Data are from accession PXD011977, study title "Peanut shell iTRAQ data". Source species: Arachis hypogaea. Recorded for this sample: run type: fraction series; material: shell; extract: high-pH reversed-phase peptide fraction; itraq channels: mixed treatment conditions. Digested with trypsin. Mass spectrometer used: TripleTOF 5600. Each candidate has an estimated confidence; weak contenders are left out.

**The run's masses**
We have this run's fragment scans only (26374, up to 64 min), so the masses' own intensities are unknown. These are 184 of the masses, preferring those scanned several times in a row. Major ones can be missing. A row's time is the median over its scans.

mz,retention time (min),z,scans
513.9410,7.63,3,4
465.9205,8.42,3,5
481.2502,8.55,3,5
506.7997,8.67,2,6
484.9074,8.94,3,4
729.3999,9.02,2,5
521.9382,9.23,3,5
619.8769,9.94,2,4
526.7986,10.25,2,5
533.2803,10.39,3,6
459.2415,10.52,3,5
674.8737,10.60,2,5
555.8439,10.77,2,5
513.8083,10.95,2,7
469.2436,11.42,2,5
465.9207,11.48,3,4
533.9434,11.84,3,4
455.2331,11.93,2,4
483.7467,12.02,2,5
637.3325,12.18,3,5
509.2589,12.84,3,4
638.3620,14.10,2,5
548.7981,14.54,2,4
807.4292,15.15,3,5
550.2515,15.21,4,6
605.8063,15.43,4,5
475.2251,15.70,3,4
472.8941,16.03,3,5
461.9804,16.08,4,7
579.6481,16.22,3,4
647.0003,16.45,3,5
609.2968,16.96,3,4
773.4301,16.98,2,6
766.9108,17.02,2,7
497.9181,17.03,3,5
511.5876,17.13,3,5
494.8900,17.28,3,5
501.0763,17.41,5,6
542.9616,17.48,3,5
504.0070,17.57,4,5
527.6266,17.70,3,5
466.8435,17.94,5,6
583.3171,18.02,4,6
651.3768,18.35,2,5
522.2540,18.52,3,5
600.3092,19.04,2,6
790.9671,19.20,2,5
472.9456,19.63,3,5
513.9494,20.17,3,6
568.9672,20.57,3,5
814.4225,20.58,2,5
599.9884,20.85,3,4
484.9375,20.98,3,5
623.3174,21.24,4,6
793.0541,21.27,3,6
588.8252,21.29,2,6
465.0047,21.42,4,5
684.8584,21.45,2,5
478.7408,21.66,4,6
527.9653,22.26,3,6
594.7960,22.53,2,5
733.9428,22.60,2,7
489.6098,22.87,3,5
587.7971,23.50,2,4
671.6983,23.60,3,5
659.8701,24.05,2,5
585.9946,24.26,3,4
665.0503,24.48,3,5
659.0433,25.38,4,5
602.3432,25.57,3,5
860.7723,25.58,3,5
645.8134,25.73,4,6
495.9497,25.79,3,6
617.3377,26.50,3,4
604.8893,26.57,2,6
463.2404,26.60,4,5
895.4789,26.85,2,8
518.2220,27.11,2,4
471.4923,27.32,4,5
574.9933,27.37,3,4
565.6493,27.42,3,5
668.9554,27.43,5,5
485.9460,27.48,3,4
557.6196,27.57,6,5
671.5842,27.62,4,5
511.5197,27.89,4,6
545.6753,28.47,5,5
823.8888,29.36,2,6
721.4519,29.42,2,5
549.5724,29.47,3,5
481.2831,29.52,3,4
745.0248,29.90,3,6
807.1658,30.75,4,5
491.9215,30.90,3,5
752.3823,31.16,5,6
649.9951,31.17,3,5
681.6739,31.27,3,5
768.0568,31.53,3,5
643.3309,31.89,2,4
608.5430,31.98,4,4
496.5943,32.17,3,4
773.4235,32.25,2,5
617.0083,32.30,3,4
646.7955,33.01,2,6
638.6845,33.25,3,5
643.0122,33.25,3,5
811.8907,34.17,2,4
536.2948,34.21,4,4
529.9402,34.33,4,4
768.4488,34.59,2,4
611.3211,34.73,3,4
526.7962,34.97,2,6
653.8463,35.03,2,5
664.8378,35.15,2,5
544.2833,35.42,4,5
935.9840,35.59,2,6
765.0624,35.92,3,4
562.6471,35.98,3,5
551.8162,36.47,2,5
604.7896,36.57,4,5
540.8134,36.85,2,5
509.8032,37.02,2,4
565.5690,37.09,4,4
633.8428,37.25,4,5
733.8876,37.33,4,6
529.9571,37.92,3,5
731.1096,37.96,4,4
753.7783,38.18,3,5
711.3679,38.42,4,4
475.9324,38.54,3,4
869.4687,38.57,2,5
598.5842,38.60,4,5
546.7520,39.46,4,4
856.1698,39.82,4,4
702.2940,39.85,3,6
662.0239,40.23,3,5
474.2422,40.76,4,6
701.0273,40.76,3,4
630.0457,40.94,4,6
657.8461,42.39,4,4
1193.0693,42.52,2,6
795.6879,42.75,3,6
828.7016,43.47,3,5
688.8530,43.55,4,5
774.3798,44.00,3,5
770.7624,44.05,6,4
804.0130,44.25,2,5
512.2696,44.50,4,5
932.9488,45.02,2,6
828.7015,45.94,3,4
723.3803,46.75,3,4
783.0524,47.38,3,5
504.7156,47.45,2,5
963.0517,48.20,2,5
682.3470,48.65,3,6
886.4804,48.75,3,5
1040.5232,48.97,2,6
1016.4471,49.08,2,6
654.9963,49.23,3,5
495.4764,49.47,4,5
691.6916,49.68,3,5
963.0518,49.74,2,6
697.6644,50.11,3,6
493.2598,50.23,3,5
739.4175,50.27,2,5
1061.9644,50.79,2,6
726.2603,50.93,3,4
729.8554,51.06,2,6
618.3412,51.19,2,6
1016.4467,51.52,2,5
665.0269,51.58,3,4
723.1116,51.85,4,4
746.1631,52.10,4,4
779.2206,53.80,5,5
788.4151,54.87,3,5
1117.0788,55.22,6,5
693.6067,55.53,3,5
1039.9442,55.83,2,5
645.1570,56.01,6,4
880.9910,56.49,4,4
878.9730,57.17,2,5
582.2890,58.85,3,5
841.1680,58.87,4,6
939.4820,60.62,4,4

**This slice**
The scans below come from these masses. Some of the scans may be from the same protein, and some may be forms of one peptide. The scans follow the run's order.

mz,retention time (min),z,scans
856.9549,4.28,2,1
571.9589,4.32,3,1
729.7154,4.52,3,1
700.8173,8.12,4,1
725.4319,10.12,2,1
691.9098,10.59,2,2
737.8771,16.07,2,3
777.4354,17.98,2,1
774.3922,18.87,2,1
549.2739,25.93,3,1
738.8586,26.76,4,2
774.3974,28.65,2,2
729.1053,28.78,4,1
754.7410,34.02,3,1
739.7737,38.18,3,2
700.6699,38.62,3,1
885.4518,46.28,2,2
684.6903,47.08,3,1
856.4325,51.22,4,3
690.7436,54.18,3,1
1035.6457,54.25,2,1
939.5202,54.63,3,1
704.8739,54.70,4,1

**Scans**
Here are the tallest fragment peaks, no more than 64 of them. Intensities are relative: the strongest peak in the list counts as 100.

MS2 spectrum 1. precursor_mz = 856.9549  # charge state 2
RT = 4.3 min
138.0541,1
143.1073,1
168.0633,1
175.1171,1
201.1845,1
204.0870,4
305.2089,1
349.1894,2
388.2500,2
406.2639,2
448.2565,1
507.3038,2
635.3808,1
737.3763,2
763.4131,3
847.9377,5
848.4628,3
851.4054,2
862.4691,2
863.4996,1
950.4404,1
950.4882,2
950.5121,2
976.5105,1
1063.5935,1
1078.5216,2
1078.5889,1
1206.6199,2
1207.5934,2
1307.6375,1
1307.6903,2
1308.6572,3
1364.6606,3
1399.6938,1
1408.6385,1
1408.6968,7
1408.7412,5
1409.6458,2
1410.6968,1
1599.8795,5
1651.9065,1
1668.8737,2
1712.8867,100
Annotation: y(1) = 175.12, y(3) = 349.19, y(4) = 448.26, y(7) = 737.38, y(8) = 851.41, y(9) = 950.49, y(11) = 1206.62, y(12) = 1307.64, b(1) = 406.26, b(2) = 507.30, b(4) = 763.41, p-18(2+) = 847.94, intact tag = 305.21
Ranking:
1. (+304.21)-TTQQVNSTTVSSR (90%)

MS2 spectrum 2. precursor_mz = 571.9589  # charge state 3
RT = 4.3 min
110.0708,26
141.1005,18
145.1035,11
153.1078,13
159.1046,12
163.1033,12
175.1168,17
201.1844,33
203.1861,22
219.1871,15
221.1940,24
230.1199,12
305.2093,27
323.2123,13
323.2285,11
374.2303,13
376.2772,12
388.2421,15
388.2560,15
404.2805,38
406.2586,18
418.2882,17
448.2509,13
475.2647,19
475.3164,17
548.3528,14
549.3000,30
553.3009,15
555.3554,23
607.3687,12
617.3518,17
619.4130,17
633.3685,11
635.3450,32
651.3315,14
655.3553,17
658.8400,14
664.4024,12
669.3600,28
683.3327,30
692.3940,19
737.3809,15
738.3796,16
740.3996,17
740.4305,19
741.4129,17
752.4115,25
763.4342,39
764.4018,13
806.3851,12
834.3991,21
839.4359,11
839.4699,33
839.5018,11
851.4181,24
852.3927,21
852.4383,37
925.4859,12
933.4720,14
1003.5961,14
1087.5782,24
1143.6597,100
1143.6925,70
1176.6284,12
Annotation: y(1) = 175.12, y(4) = 448.25, y(5) = 549.30, y(7) = 737.38, y(8) = 851.42, b(1) = 406.26, b(4) = 763.43, y(8)-17 = 834.40, y(9)-17 = 933.47, b(3)-18 = 617.35, a(3) = 607.37, y(7) isotope = 738.38
Ranking:
1. (+304.21)-TTQQVNSTTVSSR via the M+1 peak (55%)
2. (+304.21)-TTQQVN(+0.98)STTVSSR (15%)
3. (+304.21)-TTQQ(+0.98)VNSTTVSSR (15%)

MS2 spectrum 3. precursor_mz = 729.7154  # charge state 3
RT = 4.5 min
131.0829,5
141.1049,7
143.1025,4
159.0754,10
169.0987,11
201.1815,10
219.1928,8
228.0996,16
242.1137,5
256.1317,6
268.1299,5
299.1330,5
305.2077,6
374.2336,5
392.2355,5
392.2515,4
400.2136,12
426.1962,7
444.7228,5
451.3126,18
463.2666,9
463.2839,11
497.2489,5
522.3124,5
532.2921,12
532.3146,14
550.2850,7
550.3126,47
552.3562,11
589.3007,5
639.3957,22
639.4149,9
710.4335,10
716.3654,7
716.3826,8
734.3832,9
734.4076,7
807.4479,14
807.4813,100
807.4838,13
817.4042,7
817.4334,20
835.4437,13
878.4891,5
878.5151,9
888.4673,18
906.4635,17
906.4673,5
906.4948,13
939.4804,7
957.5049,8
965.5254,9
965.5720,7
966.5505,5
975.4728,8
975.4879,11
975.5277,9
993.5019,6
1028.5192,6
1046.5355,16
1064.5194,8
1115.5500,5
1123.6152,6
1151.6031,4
Annotation: y(1) = 451.31, y(2) = 552.36, y(3) = 639.40, y(4) = 710.43, y(5) = 807.48, y(6) = 878.52, y(7) = 965.57, y(9) = 1123.62, b(1) = 392.25, b(2) = 463.28, b(3) = 550.31, b(5) = 734.41, b(6) = 835.44, b(7) = 906.49, b(8) = 993.50, b(10) = 1151.60, b(5)-18 = 716.38, b(6)-18 = 817.43, b(7)-18 = 888.47, b(8)-18 = 975.49, b(9)-18 = 1046.54, a(3) = 522.31, a(6) = 807.45, a(7) = 878.49
Ranking:
1. (+304.21)-SASPSTASASASAPASTK(+304.21) (99%)

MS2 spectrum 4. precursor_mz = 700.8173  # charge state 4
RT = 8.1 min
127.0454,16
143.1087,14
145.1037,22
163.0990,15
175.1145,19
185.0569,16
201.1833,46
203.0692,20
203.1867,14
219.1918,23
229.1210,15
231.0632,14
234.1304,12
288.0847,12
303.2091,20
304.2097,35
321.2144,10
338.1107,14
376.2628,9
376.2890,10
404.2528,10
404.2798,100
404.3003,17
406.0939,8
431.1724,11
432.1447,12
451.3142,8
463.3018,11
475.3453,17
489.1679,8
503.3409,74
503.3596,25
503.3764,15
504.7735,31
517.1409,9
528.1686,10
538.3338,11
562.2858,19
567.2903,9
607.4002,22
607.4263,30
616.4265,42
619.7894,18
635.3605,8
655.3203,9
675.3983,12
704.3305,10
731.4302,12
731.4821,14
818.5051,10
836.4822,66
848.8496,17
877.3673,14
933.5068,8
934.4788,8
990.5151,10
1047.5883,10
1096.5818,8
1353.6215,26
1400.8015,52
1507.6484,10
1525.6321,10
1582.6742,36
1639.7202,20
Annotation: y(1) = 175.11, y(2) = 607.43, y(2)(2+) = 304.21, y(5) = 836.48, y(7)(2+) = 504.77, y(8)(2+) = 562.29, y(9)(2+) = 619.79, y(10) = 1353.62, y(12) = 1525.63, y(13) = 1582.67, y(14) = 1639.72, y(15)(2+) = 848.85, y(16)(2+) = 877.37, b(1) = 404.28, b(2) = 503.34, b(3) = 616.43, b(5) = 818.51, b(6) = 933.51, y(6)-17 = 934.48, y(7)-18 = 990.52, y(12)-18 = 1507.65, a(1) = 376.29, a(2) = 475.35, internal-LDSD = 431.17
Ranking:
1. (+304.21)-VVLDSDGGGGGGGDDDDGDGGDK(+304.21)R (99%)

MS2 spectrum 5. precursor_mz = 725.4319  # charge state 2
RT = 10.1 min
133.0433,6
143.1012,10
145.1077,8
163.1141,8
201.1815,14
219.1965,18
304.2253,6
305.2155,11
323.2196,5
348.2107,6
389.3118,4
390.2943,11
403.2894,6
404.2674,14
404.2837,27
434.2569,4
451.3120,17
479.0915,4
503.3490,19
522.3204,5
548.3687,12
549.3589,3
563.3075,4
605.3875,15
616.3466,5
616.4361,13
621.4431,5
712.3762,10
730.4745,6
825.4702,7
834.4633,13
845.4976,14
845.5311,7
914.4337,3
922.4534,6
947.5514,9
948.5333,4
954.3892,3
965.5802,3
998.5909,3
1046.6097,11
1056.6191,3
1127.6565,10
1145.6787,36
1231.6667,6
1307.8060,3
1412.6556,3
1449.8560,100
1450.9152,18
Annotation: y(1) = 451.31, y(2) = 548.37, y(3) = 605.39, y(5) = 834.46, y(6) = 947.55, y(7) = 1046.61, b(1) = 404.28, b(2) = 503.35, b(3) = 616.44, b(4) = 730.47, b(5) = 845.50
Ranking:
1. (+304.21)-VVINDGPK(+304.21) (99%)

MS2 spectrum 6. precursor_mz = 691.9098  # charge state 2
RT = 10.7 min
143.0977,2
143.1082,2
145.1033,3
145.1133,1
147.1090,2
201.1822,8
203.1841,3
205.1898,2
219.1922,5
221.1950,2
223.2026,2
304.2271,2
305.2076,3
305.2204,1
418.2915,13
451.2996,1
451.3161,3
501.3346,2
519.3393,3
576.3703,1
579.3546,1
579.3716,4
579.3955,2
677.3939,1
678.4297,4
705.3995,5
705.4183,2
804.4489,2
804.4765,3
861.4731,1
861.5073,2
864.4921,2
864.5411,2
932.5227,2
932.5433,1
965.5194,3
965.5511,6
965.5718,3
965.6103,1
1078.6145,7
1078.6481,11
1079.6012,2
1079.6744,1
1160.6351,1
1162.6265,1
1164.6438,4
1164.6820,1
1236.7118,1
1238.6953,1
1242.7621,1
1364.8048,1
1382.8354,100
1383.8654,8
Annotation: y(1) = 451.32, y(3) = 579.37, y(4) = 678.43, y(6) = 864.49, y(7) = 965.55, b(1) = 418.29, b(2) = 519.34, b(3) = 576.37, b(4) = 705.40, b(5) = 804.48, b(6) = 861.51, b(7) = 932.54, b(2)-18 = 501.33, p = 1382.84
Ranking:
1. (+304.21)-LTGEVGAK(+304.21) (99%)

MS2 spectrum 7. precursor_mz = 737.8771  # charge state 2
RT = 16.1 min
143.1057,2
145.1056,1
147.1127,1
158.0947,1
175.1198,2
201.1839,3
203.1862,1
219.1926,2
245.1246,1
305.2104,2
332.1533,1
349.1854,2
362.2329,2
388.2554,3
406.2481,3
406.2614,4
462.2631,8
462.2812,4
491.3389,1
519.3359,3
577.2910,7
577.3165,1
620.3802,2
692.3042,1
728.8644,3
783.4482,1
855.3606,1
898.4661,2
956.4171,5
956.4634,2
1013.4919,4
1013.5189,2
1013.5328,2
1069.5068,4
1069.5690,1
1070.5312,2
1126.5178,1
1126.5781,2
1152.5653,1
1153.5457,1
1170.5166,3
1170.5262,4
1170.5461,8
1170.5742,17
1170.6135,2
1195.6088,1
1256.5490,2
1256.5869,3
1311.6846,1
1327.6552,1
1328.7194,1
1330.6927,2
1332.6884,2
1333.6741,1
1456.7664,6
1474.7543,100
Annotation: y(1) = 175.12, y(3) = 349.19, y(4) = 462.26, y(5) = 577.29, y(6) = 692.30, y(7) = 855.36, y(8) = 956.42, y(9) = 1069.51, b(1) = 406.26, b(2) = 519.34, b(3) = 620.38, b(4) = 783.45, b(5) = 898.47, b(6) = 1013.52, b(7) = 1126.58, y(1)-17 = 158.09, y(2)-17 = 245.12, y(3)-17 = 332.15, b(8)-18 = 1195.61, a(2) = 491.34, p-18(2+) = 728.86, p = 1474.75, intact tag = 305.21
Ranking:
1. (+304.21)-TITYDDLSSR (99%)

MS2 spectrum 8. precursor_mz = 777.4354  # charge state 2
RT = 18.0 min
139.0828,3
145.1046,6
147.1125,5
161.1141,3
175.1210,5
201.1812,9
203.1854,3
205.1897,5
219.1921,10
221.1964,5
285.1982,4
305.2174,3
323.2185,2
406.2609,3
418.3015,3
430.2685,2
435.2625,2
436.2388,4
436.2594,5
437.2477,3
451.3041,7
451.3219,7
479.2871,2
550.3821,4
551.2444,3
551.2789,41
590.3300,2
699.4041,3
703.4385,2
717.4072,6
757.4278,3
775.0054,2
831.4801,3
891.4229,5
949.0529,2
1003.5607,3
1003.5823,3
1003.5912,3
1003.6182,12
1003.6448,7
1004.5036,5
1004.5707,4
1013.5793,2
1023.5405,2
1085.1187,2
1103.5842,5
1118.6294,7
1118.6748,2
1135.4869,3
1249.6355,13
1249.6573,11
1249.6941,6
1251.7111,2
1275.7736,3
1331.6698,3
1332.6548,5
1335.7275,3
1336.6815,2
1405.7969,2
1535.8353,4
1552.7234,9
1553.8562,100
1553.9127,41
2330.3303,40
Annotation: y(1) = 451.32, y(2) = 550.38, y(6) = 1003.62, y(7) = 1118.63, b(1) = 436.26, b(2) = 551.28, b(5) = 891.42, b(6) = 1004.50, b(7) = 1103.58
Ranking:
1. (+304.21)-MDPNELVK(+304.21) (95%)

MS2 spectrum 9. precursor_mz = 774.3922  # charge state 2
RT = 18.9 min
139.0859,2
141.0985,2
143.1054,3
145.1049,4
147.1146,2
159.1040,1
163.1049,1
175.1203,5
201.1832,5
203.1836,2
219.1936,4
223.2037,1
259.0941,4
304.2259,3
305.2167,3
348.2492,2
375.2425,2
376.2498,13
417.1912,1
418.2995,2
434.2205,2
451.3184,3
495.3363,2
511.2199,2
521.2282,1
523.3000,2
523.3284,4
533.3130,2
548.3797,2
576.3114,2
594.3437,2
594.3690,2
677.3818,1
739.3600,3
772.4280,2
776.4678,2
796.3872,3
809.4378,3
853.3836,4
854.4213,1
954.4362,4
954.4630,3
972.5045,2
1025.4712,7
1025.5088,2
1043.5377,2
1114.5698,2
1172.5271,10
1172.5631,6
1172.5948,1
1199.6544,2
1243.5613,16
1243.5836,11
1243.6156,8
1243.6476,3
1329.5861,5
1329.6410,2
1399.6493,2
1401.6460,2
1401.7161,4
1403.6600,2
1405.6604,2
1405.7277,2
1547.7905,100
Annotation: y(1) = 175.12, y(3) = 434.22, y(6) = 739.36, y(7) = 796.39, y(8) = 853.38, y(9) = 954.44, y(10) = 1025.47, y(11) = 1172.56, b(1) = 376.25, b(2) = 523.33, b(3) = 594.34, b(6) = 809.44, b(7) = 972.50, b(8) = 1043.54, b(9) = 1114.57, y(3)-17 = 417.19, b(4)-18 = 677.38, a(1) = 348.25, p = 1547.79
Ranking:
1. (+304.21)-AFATGGYAAMQR (99%)

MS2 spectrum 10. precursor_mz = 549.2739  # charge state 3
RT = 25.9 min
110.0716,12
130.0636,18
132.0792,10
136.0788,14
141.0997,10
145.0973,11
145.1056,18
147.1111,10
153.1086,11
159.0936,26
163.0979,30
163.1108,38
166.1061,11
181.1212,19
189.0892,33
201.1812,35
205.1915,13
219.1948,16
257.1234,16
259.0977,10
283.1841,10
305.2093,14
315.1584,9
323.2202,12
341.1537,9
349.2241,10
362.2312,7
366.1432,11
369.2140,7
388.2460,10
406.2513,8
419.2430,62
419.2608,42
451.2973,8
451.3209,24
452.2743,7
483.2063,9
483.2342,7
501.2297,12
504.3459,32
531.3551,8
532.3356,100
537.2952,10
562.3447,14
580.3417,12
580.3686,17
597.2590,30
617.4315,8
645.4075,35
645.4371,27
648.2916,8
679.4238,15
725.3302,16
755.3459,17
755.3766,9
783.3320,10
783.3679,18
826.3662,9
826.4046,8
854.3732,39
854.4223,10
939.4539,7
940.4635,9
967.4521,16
Annotation: -
Ranking: not identified

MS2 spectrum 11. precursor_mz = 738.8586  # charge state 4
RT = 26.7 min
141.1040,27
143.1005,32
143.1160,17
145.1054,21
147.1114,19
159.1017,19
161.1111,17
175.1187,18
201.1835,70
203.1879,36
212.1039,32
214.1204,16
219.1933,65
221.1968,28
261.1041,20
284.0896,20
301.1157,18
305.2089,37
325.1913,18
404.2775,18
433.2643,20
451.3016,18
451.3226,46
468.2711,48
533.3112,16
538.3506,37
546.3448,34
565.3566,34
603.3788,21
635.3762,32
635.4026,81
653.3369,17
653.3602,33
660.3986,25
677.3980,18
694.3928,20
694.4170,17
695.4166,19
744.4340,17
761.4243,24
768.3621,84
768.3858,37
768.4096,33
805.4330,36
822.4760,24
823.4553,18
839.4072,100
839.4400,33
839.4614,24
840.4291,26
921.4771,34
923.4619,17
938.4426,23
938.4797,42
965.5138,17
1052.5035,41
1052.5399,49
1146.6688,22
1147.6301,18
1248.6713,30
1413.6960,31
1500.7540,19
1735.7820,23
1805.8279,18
Annotation: y(1) = 451.32, y(2) = 565.36, y(3) = 694.39, y(4) = 822.48, b(1) = 468.27, b(3) = 653.36, b(4) = 768.39, b(5) = 839.41, b(6) = 938.48, b(7) = 1052.54, b(14) = 1735.78, y(4)-17 = 805.43, b(6)-17 = 921.48, internal-GQD = 301.12
Ranking:
1. (+304.21)-YGQDAVNVGDEGGFAPNIQENK(+304.21) + a sodium ion in place of a proton (+21.982 Da) (site open) (90%)

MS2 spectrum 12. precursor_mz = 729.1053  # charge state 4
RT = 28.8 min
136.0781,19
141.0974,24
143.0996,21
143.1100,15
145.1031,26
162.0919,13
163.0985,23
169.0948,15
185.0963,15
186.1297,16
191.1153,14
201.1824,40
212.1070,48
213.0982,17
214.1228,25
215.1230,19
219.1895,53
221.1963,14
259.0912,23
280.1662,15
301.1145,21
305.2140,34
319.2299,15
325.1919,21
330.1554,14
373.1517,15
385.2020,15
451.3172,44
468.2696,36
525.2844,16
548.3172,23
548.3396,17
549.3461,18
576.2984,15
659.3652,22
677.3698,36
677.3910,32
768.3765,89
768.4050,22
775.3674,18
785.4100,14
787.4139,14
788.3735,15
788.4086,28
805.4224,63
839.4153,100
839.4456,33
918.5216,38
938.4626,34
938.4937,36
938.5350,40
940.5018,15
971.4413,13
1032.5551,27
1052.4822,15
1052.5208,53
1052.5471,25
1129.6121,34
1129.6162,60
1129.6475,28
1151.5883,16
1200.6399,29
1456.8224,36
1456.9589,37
Compared with scan 11, this peptide measures about 39.01 Da lighter. Recurring here: that scan's b(1), b(4), b(5), b(6), b(7) and y(1).
Annotation: y(1) = 451.32, y(2) = 548.34, y(3) = 677.37, y(4) = 805.42, y(5) = 918.52, y(6) = 1032.56, y(7) = 1129.62, y(8) = 1200.64, b(1) = 468.27, b(2) = 525.28, b(4) = 768.38, b(5) = 839.42, b(6) = 938.49, b(7) = 1052.52, b(8) = 1151.59, y(3)-18 = 659.37, y(4)-18 = 787.41, y(4)-17 = 788.41, internal-AP = 169.09, internal-GQD = 301.11, Y immonium = 136.08
Ranking:
1. (+304.21)-YGQDAVNVGDEGGFAPNIQEN(-17.03)K(+304.21) (75%)

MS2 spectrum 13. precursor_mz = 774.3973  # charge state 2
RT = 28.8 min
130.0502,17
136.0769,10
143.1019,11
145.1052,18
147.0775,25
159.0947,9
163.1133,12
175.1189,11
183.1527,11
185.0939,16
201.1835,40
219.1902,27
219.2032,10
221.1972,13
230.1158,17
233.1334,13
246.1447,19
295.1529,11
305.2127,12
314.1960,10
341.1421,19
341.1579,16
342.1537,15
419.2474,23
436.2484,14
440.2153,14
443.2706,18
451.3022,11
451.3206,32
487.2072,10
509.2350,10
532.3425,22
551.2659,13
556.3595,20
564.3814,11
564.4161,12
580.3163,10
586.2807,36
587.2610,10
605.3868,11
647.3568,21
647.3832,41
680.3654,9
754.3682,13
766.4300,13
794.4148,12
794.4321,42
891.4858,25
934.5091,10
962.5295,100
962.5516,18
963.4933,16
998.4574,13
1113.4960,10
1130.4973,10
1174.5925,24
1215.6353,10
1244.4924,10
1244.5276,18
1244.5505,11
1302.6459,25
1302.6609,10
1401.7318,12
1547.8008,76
Annotation: y(1) = 147.08, y(2) = 246.14, y(5) = 586.28, y(7) = 754.37, b(1) = 419.25, b(2) = 532.34, b(3) = 647.36, b(4) = 794.43, b(5) = 891.49, b(6) = 962.53, b(8) = 1174.59, b(9) = 1302.66, b(10) = 1401.73, y(1)-17 = 130.05, y(9)-18 = 998.46, p = 1547.80, internal-PDQ = 341.14, internal-PDQV = 440.22, internal-PAPDQ = 509.24, intact tag = 305.21
Ranking:
1. (+304.21)-NLDFPAPDQVQ (99%)

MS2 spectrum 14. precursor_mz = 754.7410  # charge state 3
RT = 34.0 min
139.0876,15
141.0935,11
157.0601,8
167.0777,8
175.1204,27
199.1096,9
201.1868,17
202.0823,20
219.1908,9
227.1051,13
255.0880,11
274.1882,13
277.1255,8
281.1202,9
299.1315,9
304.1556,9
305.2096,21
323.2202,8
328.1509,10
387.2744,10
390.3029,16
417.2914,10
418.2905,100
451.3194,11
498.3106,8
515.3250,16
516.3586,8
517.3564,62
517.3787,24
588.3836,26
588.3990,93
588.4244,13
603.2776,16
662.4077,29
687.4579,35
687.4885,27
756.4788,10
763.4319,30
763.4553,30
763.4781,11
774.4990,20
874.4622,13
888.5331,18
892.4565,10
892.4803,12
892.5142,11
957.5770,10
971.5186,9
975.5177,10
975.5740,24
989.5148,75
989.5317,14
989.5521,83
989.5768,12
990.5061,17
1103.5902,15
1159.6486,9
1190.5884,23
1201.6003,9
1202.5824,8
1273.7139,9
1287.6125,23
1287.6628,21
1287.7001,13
Annotation: y(1) = 175.12, y(2) = 274.19, y(3) = 387.27, y(4) = 515.33, y(5) = 662.41, y(6) = 763.46, y(7) = 892.48, y(8) = 989.53, y(9) = 1103.59, y(11) = 1287.66, b(1) = 418.29, b(2) = 517.36, b(3) = 588.40, b(4) = 687.46, b(5) = 774.50, b(6) = 888.53, b(7) = 975.57, b(9) = 1159.65, b(10) = 1273.71, y(4)-17 = 498.31, y(7)-18 = 874.46, y(8)-18 = 971.52, b(5)-18 = 756.48, b(7)-18 = 957.58, a(1) = 390.30, internal-SN = 202.08, internal-NSP = 299.13, internal-PET = 328.15, internal-PETFQ = 603.28, intact tag = 305.21
Ranking:
1. (+304.21)-IVAVSNSPSNPETFQIVR (99%)

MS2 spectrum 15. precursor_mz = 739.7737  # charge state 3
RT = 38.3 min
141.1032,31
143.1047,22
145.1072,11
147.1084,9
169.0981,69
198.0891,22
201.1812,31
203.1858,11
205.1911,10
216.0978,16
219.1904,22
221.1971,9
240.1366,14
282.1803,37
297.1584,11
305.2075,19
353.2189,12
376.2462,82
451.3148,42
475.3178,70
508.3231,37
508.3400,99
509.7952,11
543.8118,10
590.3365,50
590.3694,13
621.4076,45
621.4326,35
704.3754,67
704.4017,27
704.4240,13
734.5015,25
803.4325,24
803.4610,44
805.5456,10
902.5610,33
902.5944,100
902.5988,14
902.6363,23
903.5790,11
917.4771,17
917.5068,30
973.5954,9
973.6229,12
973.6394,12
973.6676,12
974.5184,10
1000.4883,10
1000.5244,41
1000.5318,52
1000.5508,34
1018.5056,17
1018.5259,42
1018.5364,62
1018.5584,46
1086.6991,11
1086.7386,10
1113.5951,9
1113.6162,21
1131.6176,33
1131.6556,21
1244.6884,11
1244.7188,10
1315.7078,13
Annotation: y(1) = 451.31, y(2) = 508.34, y(3) = 621.43, y(4) = 734.50, y(5) = 805.55, y(6) = 902.60, y(7) = 973.64, y(8) = 1086.70, b(1) = 376.25, b(2) = 475.32, b(3) = 590.34, b(4) = 704.38, b(5) = 803.46, b(6) = 917.51, b(7) = 1018.54, b(8) = 1131.62, b(9) = 1244.72, b(7)-18 = 1000.53, b(8)-18 = 1113.62, internal-AP-28 = 141.10, internal-AP = 169.10, internal-NT-18 = 198.09, internal-NT = 216.10, internal-IAP = 282.18, internal-IAPA = 353.22
Ranking:
1. (+304.21)-AVN(+0.98)NVNTIIAPALIGK(+304.21) (90%)
2. (+304.21)-AVNN(+0.98)VNTIIAPALIGK(+304.21) (5%)

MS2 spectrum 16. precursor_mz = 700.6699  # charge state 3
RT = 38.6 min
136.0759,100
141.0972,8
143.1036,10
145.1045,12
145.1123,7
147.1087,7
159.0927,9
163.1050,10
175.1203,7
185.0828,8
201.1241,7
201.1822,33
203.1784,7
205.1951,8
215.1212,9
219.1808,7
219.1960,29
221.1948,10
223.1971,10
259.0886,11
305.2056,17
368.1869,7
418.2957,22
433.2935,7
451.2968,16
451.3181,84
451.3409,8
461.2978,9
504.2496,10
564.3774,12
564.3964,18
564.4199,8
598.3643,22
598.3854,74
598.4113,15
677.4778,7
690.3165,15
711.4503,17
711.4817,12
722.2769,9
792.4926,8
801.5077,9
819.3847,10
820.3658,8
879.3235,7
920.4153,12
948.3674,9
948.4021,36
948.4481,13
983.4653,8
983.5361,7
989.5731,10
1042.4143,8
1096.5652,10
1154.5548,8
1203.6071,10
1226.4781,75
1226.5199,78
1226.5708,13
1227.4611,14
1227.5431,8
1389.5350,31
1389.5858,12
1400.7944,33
Annotation: y(1) = 451.32, y(2) = 598.39, y(3) = 711.48, y(5) = 989.57, b(4) = 504.25, b(6) = 690.32, b(8) = 948.40, b(10) = 1226.48, b(11) = 1389.54, Y immonium = 136.08
Ranking:
1. (+42.01)-AAYRGEEEYDYLFK(+304.21) (90%)

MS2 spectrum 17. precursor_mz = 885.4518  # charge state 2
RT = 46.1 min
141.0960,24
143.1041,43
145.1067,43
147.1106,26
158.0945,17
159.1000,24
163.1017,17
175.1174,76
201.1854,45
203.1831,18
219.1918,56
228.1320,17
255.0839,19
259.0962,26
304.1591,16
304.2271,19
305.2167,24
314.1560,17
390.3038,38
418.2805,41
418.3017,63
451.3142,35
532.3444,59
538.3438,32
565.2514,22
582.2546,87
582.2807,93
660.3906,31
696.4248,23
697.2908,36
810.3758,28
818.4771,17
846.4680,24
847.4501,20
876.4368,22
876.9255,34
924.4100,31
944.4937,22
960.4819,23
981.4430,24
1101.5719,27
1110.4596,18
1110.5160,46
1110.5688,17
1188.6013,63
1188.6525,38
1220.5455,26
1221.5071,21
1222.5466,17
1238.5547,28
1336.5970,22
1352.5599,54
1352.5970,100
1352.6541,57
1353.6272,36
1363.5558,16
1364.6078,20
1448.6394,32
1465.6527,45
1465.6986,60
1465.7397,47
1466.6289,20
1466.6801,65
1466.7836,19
Annotation: y(1) = 175.12, y(2) = 304.16, y(4) = 582.28, y(5) = 697.29, y(6) = 810.38, y(7) = 924.41, y(8) = 1110.52, y(9) = 1238.55, y(10) = 1352.60, b(1) = 418.30, b(2) = 532.34, b(3) = 660.39, b(4) = 846.47, b(7) = 1188.65, y(1)-17 = 158.09, y(4)-17 = 565.25, y(9)-18 = 1220.55, y(9)-17 = 1221.51, a(1) = 390.30, a(4) = 818.48, p-18(2+) = 876.44, p-17(2+) = 876.93
Ranking:
1. (+304.21)-INQWNLDFMER (99%)

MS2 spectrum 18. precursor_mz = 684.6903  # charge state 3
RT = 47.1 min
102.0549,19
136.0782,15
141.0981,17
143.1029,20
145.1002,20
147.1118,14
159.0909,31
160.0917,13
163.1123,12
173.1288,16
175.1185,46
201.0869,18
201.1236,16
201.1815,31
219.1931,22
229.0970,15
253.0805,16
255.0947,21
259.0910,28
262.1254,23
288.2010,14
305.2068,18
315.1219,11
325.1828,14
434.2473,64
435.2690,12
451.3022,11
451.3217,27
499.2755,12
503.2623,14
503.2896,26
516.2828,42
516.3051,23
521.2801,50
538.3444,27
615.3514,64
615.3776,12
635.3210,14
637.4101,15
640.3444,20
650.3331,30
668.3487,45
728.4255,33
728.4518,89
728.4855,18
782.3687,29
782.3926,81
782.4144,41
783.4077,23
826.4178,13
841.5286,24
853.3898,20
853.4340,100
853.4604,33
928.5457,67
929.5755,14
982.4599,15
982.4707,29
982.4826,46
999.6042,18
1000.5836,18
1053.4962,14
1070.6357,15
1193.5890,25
Annotation: y(1) = 175.12, y(2) = 288.20, y(4) = 516.28, y(5) = 615.35, y(6) = 728.45, y(7) = 841.53, y(8) = 928.55, y(9) = 999.60, y(10) = 1070.64, b(1) = 434.25, b(2) = 521.28, b(3) = 668.35, b(4) = 782.39, b(5) = 853.43, b(6) = 982.48, b(7) = 1053.50, b(3)-18 = 650.33, b(9)-18 = 1193.59, a(3) = 640.34, internal-SL-28 = 173.13, internal-AE = 201.09, internal-SL = 201.12, E immonium = 102.05
Ranking:
1. (+304.21)-ESFNAEAASLLVNNLR (99%)

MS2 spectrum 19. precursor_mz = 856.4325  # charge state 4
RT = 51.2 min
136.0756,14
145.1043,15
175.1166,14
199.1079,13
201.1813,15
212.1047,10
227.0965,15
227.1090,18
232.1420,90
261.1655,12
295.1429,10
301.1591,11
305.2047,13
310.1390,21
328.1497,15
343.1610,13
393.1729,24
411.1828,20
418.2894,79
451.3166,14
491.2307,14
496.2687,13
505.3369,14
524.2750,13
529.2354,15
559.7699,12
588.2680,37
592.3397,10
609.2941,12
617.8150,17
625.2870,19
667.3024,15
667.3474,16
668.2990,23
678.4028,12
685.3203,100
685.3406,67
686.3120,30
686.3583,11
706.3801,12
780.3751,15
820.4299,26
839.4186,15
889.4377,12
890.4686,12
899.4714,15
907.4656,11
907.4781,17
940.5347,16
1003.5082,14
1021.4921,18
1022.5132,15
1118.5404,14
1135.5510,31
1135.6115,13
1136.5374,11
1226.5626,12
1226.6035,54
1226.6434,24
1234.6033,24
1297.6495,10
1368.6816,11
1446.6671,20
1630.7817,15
Annotation: y(1) = 175.12, y(2) = 232.14, y(6) = 588.27, y(7) = 685.32, y(7)(2+) = 343.16, y(9) = 899.47, y(12) = 1226.60, y(13) = 1297.65, y(14) = 1368.68, b(1) = 418.29, b(2) = 505.34, b(6) = 907.48, b(8) = 1135.55, y(7)-17 = 668.30, b(6)-17 = 890.47, b(7)-18 = 1003.51, b(8)-17 = 1118.54, b(12)-17 = 1446.67, b(14)-17 = 1630.78, internal-FF = 295.14, internal-PET-18 = 310.14, internal-PET = 328.15
Ranking:
1. (+304.21)-ISSNNSNNVGDGLAFFIAAPETTIPPGSN(+0.98)GR (90%)

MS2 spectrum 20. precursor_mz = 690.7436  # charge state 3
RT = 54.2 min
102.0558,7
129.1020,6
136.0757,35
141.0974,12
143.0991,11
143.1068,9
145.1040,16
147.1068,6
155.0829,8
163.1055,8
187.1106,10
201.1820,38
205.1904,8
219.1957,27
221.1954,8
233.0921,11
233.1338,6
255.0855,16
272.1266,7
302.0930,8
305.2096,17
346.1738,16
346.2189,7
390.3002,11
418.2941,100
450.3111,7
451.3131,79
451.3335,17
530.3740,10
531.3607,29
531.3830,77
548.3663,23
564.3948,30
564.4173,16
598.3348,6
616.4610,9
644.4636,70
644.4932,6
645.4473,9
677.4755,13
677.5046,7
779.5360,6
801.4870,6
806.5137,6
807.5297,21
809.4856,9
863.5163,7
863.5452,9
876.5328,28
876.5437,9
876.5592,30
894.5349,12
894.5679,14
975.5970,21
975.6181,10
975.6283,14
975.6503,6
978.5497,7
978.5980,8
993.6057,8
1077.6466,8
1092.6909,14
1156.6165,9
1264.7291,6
Annotation: y(1) = 451.31, y(2) = 564.39, y(3) = 677.48, y(4) = 806.51, y(5) = 863.55, y(7) = 1077.65, b(1) = 418.29, b(2) = 531.38, b(3) = 644.46, b(4) = 807.53, b(5) = 894.57, b(6) = 993.61, b(7) = 1092.69, b(9) = 1264.73, b(5)-18 = 876.54, b(6)-18 = 975.62, a(1) = 390.30, a(3) = 616.46, E immonium = 102.06, Y immonium = 136.08, intact tag = 305.21
Ranking:
1. (+304.21)-IIIYSVVDGELLK(+304.21) (99%)

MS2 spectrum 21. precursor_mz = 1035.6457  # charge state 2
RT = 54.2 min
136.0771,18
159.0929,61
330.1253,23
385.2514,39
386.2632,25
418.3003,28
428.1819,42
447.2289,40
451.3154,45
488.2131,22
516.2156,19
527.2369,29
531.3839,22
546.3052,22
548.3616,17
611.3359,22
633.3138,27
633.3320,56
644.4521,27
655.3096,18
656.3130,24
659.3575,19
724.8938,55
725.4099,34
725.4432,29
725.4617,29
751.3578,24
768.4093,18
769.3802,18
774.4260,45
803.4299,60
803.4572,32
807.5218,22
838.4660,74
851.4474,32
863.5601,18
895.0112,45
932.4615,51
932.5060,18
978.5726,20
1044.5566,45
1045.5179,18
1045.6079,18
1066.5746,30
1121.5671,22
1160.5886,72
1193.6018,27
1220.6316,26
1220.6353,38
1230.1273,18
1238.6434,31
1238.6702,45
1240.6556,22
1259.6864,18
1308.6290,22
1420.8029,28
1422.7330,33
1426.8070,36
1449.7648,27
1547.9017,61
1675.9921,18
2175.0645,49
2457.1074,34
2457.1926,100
The same neutral mass as scan 20, in a different charge state and at about the same time. The peaks in common include scan 20's b(1), b(2), b(3), b(4), y(1) and y(5).
Annotation: y(1) = 451.32, y(5) = 863.56, y(6) = 978.57, y(10) = 1426.81, b(1) = 418.30, b(2) = 531.38, b(3) = 644.45, b(4) = 807.52, Y immonium = 136.08
Ranking:
1. (+304.21)-IIIYSVVDGELLK(+304.21) (90%)

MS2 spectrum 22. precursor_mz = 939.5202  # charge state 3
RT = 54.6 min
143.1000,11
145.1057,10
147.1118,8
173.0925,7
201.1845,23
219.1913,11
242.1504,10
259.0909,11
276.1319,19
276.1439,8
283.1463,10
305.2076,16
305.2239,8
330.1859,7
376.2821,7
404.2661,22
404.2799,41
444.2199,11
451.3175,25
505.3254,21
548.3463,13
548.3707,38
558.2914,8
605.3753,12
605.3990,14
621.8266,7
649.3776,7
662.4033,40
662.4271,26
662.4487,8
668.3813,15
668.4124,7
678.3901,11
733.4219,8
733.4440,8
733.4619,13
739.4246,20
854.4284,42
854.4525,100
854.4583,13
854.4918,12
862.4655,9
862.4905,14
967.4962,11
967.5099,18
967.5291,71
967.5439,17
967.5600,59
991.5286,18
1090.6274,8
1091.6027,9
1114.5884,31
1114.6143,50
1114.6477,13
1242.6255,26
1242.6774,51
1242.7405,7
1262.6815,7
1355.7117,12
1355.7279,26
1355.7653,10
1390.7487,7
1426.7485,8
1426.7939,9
Annotation: y(1) = 451.32, y(2) = 548.37, y(3) = 605.40, y(4) = 662.40, y(5) = 733.44, y(6) = 862.49, y(7) = 991.53, y(10) = 1262.68, y(12) = 1390.75, b(1) = 404.28, b(2) = 505.33, b(3) = 668.38, b(4) = 739.42, b(5) = 854.46, b(6) = 967.54, b(7) = 1114.61, b(8) = 1242.68, b(9) = 1355.77, b(10) = 1426.79, a(1) = 376.28, internal-LAG = 242.15
Ranking:
1. (+304.21)-VTYADLFQLAGATAVEEAGGPK(+304.21) (99%)

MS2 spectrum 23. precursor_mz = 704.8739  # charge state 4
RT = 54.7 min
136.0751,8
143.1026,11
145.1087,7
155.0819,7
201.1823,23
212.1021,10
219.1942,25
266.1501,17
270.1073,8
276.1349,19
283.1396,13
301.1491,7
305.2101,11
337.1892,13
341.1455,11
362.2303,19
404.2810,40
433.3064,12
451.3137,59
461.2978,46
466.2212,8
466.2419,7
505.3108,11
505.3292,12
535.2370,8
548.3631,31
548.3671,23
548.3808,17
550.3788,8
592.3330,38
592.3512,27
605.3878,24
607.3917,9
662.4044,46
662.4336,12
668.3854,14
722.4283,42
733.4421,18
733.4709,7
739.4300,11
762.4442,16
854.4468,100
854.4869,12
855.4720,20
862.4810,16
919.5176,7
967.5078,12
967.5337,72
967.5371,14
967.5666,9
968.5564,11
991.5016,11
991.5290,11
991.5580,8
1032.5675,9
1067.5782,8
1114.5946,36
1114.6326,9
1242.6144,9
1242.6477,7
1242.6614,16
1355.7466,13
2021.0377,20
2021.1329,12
The same neutral mass as scan 22, at another charge and at about the same time. Recurring here: scan 22's b(9), y(1), y(2), y(3), y(4), y(5), y(6) and y(7).
Annotation: y(1) = 451.31, y(2) = 548.37, y(3) = 605.39, y(4) = 662.40, y(5) = 733.44, y(6) = 862.48, y(7) = 991.53, b(1) = 404.28, b(2) = 505.33, b(3) = 668.39, b(4) = 739.43, b(5) = 854.45, b(6) = 967.54, b(7) = 1114.59, b(8) = 1242.66, b(9) = 1355.75, y(1)-18 = 433.31, internal-GGP = 212.10, internal-AGGP = 283.14, internal-AGAT = 301.15, Y immonium = 136.08, intact tag = 305.21
Ranking:
1. (+304.21)-VTYADLFQLAGATAVEEAGGPK(+304.21) (99%)

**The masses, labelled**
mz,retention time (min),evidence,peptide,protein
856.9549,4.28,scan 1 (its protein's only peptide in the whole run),(+304.21)-TTQQVNSTTVSSR,Coatomer subunit beta (A0A444XBN7) (rests on one peptide)
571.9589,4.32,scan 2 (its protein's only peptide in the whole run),(+304.21)-TTQQVNSTTVSSR via the M+1 peak (modification uncertain),Coatomer subunit beta (A0A444XBN7) (rests on one peptide)
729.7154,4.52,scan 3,(+304.21)-SASPSTASASASAPASTK(+304.21),a variant or close relative of Phospho-2-dehydro-3-deoxyheptonate aldolase (A0A445BAL3)
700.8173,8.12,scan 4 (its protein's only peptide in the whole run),(+304.21)-VVLDSDGGGGGGGDDDDGDGGDK(+304.21)R,signal peptidase I (A0A445DXM4) (rests on one peptide)
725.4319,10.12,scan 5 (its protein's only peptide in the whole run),(+304.21)-VVINDGPK(+304.21),HIT domain-containing protein (A0A445CC42) (rests on one peptide)
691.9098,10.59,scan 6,(+304.21)-LTGEVGAK(+304.21),a variant or close relative of phosphopyruvate hydratase (A0A445CQ67)
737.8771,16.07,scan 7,(+304.21)-TITYDDLSSR,Phospho-2-dehydro-3-deoxyheptonate aldolase (A0A445BAL3)
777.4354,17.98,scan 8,(+304.21)-MDPNELVK(+304.21),Phospho-2-dehydro-3-deoxyheptonate aldolase (A0A445BAL3)
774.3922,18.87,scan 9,(+304.21)-AFATGGYAAMQR,Phospho-2-dehydro-3-deoxyheptonate aldolase (A0A445BAL3)
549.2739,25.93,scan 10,unknown,-
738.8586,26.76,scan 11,(+304.21)-YGQDAVNVGDEGGFAPNIQENK(+304.21) + a sodium ion in place of a proton (+21.982 Da) (site open),phosphopyruvate hydratase (A0A445CQ67)
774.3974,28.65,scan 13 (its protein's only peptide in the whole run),(+304.21)-NLDFPAPDQVQ,Secoisolariciresinol dehydrogenase (A0A445CMA2) (rests on one peptide)
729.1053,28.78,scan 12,(+304.21)-YGQDAVNVGDEGGFAPNIQEN(-17.03)K(+304.21) (uncertain),"phosphopyruvate hydratase (A0A445CQ67), if the peptide is right"
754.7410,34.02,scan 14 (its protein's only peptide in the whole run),(+304.21)-IVAVSNSPSNPETFQIVR,Uncharacterized protein (A0A445CY69) (rests on one peptide)
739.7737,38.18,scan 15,(+304.21)-AVN(+0.98)NVNTIIAPALIGK(+304.21) (site uncertain),phosphopyruvate hydratase (A0A445CQ67)
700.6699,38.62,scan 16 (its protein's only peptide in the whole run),(+42.01)-AAYRGEEEYDYLFK(+304.21),Ras-related protein (A0A445BY48) (rests on one peptide)
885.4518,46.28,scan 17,(+304.21)-INQWNLDFMER,Phospho-2-dehydro-3-deoxyheptonate aldolase (A0A445BAL3)
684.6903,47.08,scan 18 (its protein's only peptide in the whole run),(+304.21)-ESFNAEAASLLVNNLR,Aldehyde dehydrogenase (A0A445CDC1) (rests on one peptide)
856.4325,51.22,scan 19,(+304.21)-ISSNNSNNVGDGLAFFIAAPETTIPPGSN(+0.98)GR,Legume lectin domain-containing protein (A0A445CGB9)
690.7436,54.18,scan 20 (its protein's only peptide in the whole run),(+304.21)-IIIYSVVDGELLK(+304.21),Bet v I/Major latex protein domain-containing protein (A0A445DPE8) (rests on one peptide)
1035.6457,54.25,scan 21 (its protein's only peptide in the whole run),(+304.21)-IIIYSVVDGELLK(+304.21),Bet v I/Major latex protein domain-containing protein (A0A445DPE8) (rests on one peptide)
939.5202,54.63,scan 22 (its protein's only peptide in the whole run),(+304.21)-VTYADLFQLAGATAVEEAGGPK(+304.21),L-ascorbate peroxidase (A0A445CA13) (rests on one peptide)
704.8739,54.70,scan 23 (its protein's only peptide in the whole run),(+304.21)-VTYADLFQLAGATAVEEAGGPK(+304.21),L-ascorbate peroxidase (A0A445CA13) (rests on one peptide)

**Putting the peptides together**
- Scans 3, 7, 8, 9 and 17: 5 peptides of Phospho-2-dehydro-3-deoxyheptonate aldolase (Ahy_A10g050833, A0A445BAL3) or of its close relatives.
- Scans 6, 11 and 15: 3 peptides of phosphopyruvate hydratase (Ahy_A06g027922, A0A445CQ67) or of its close relatives. Scan 12 may belong here too.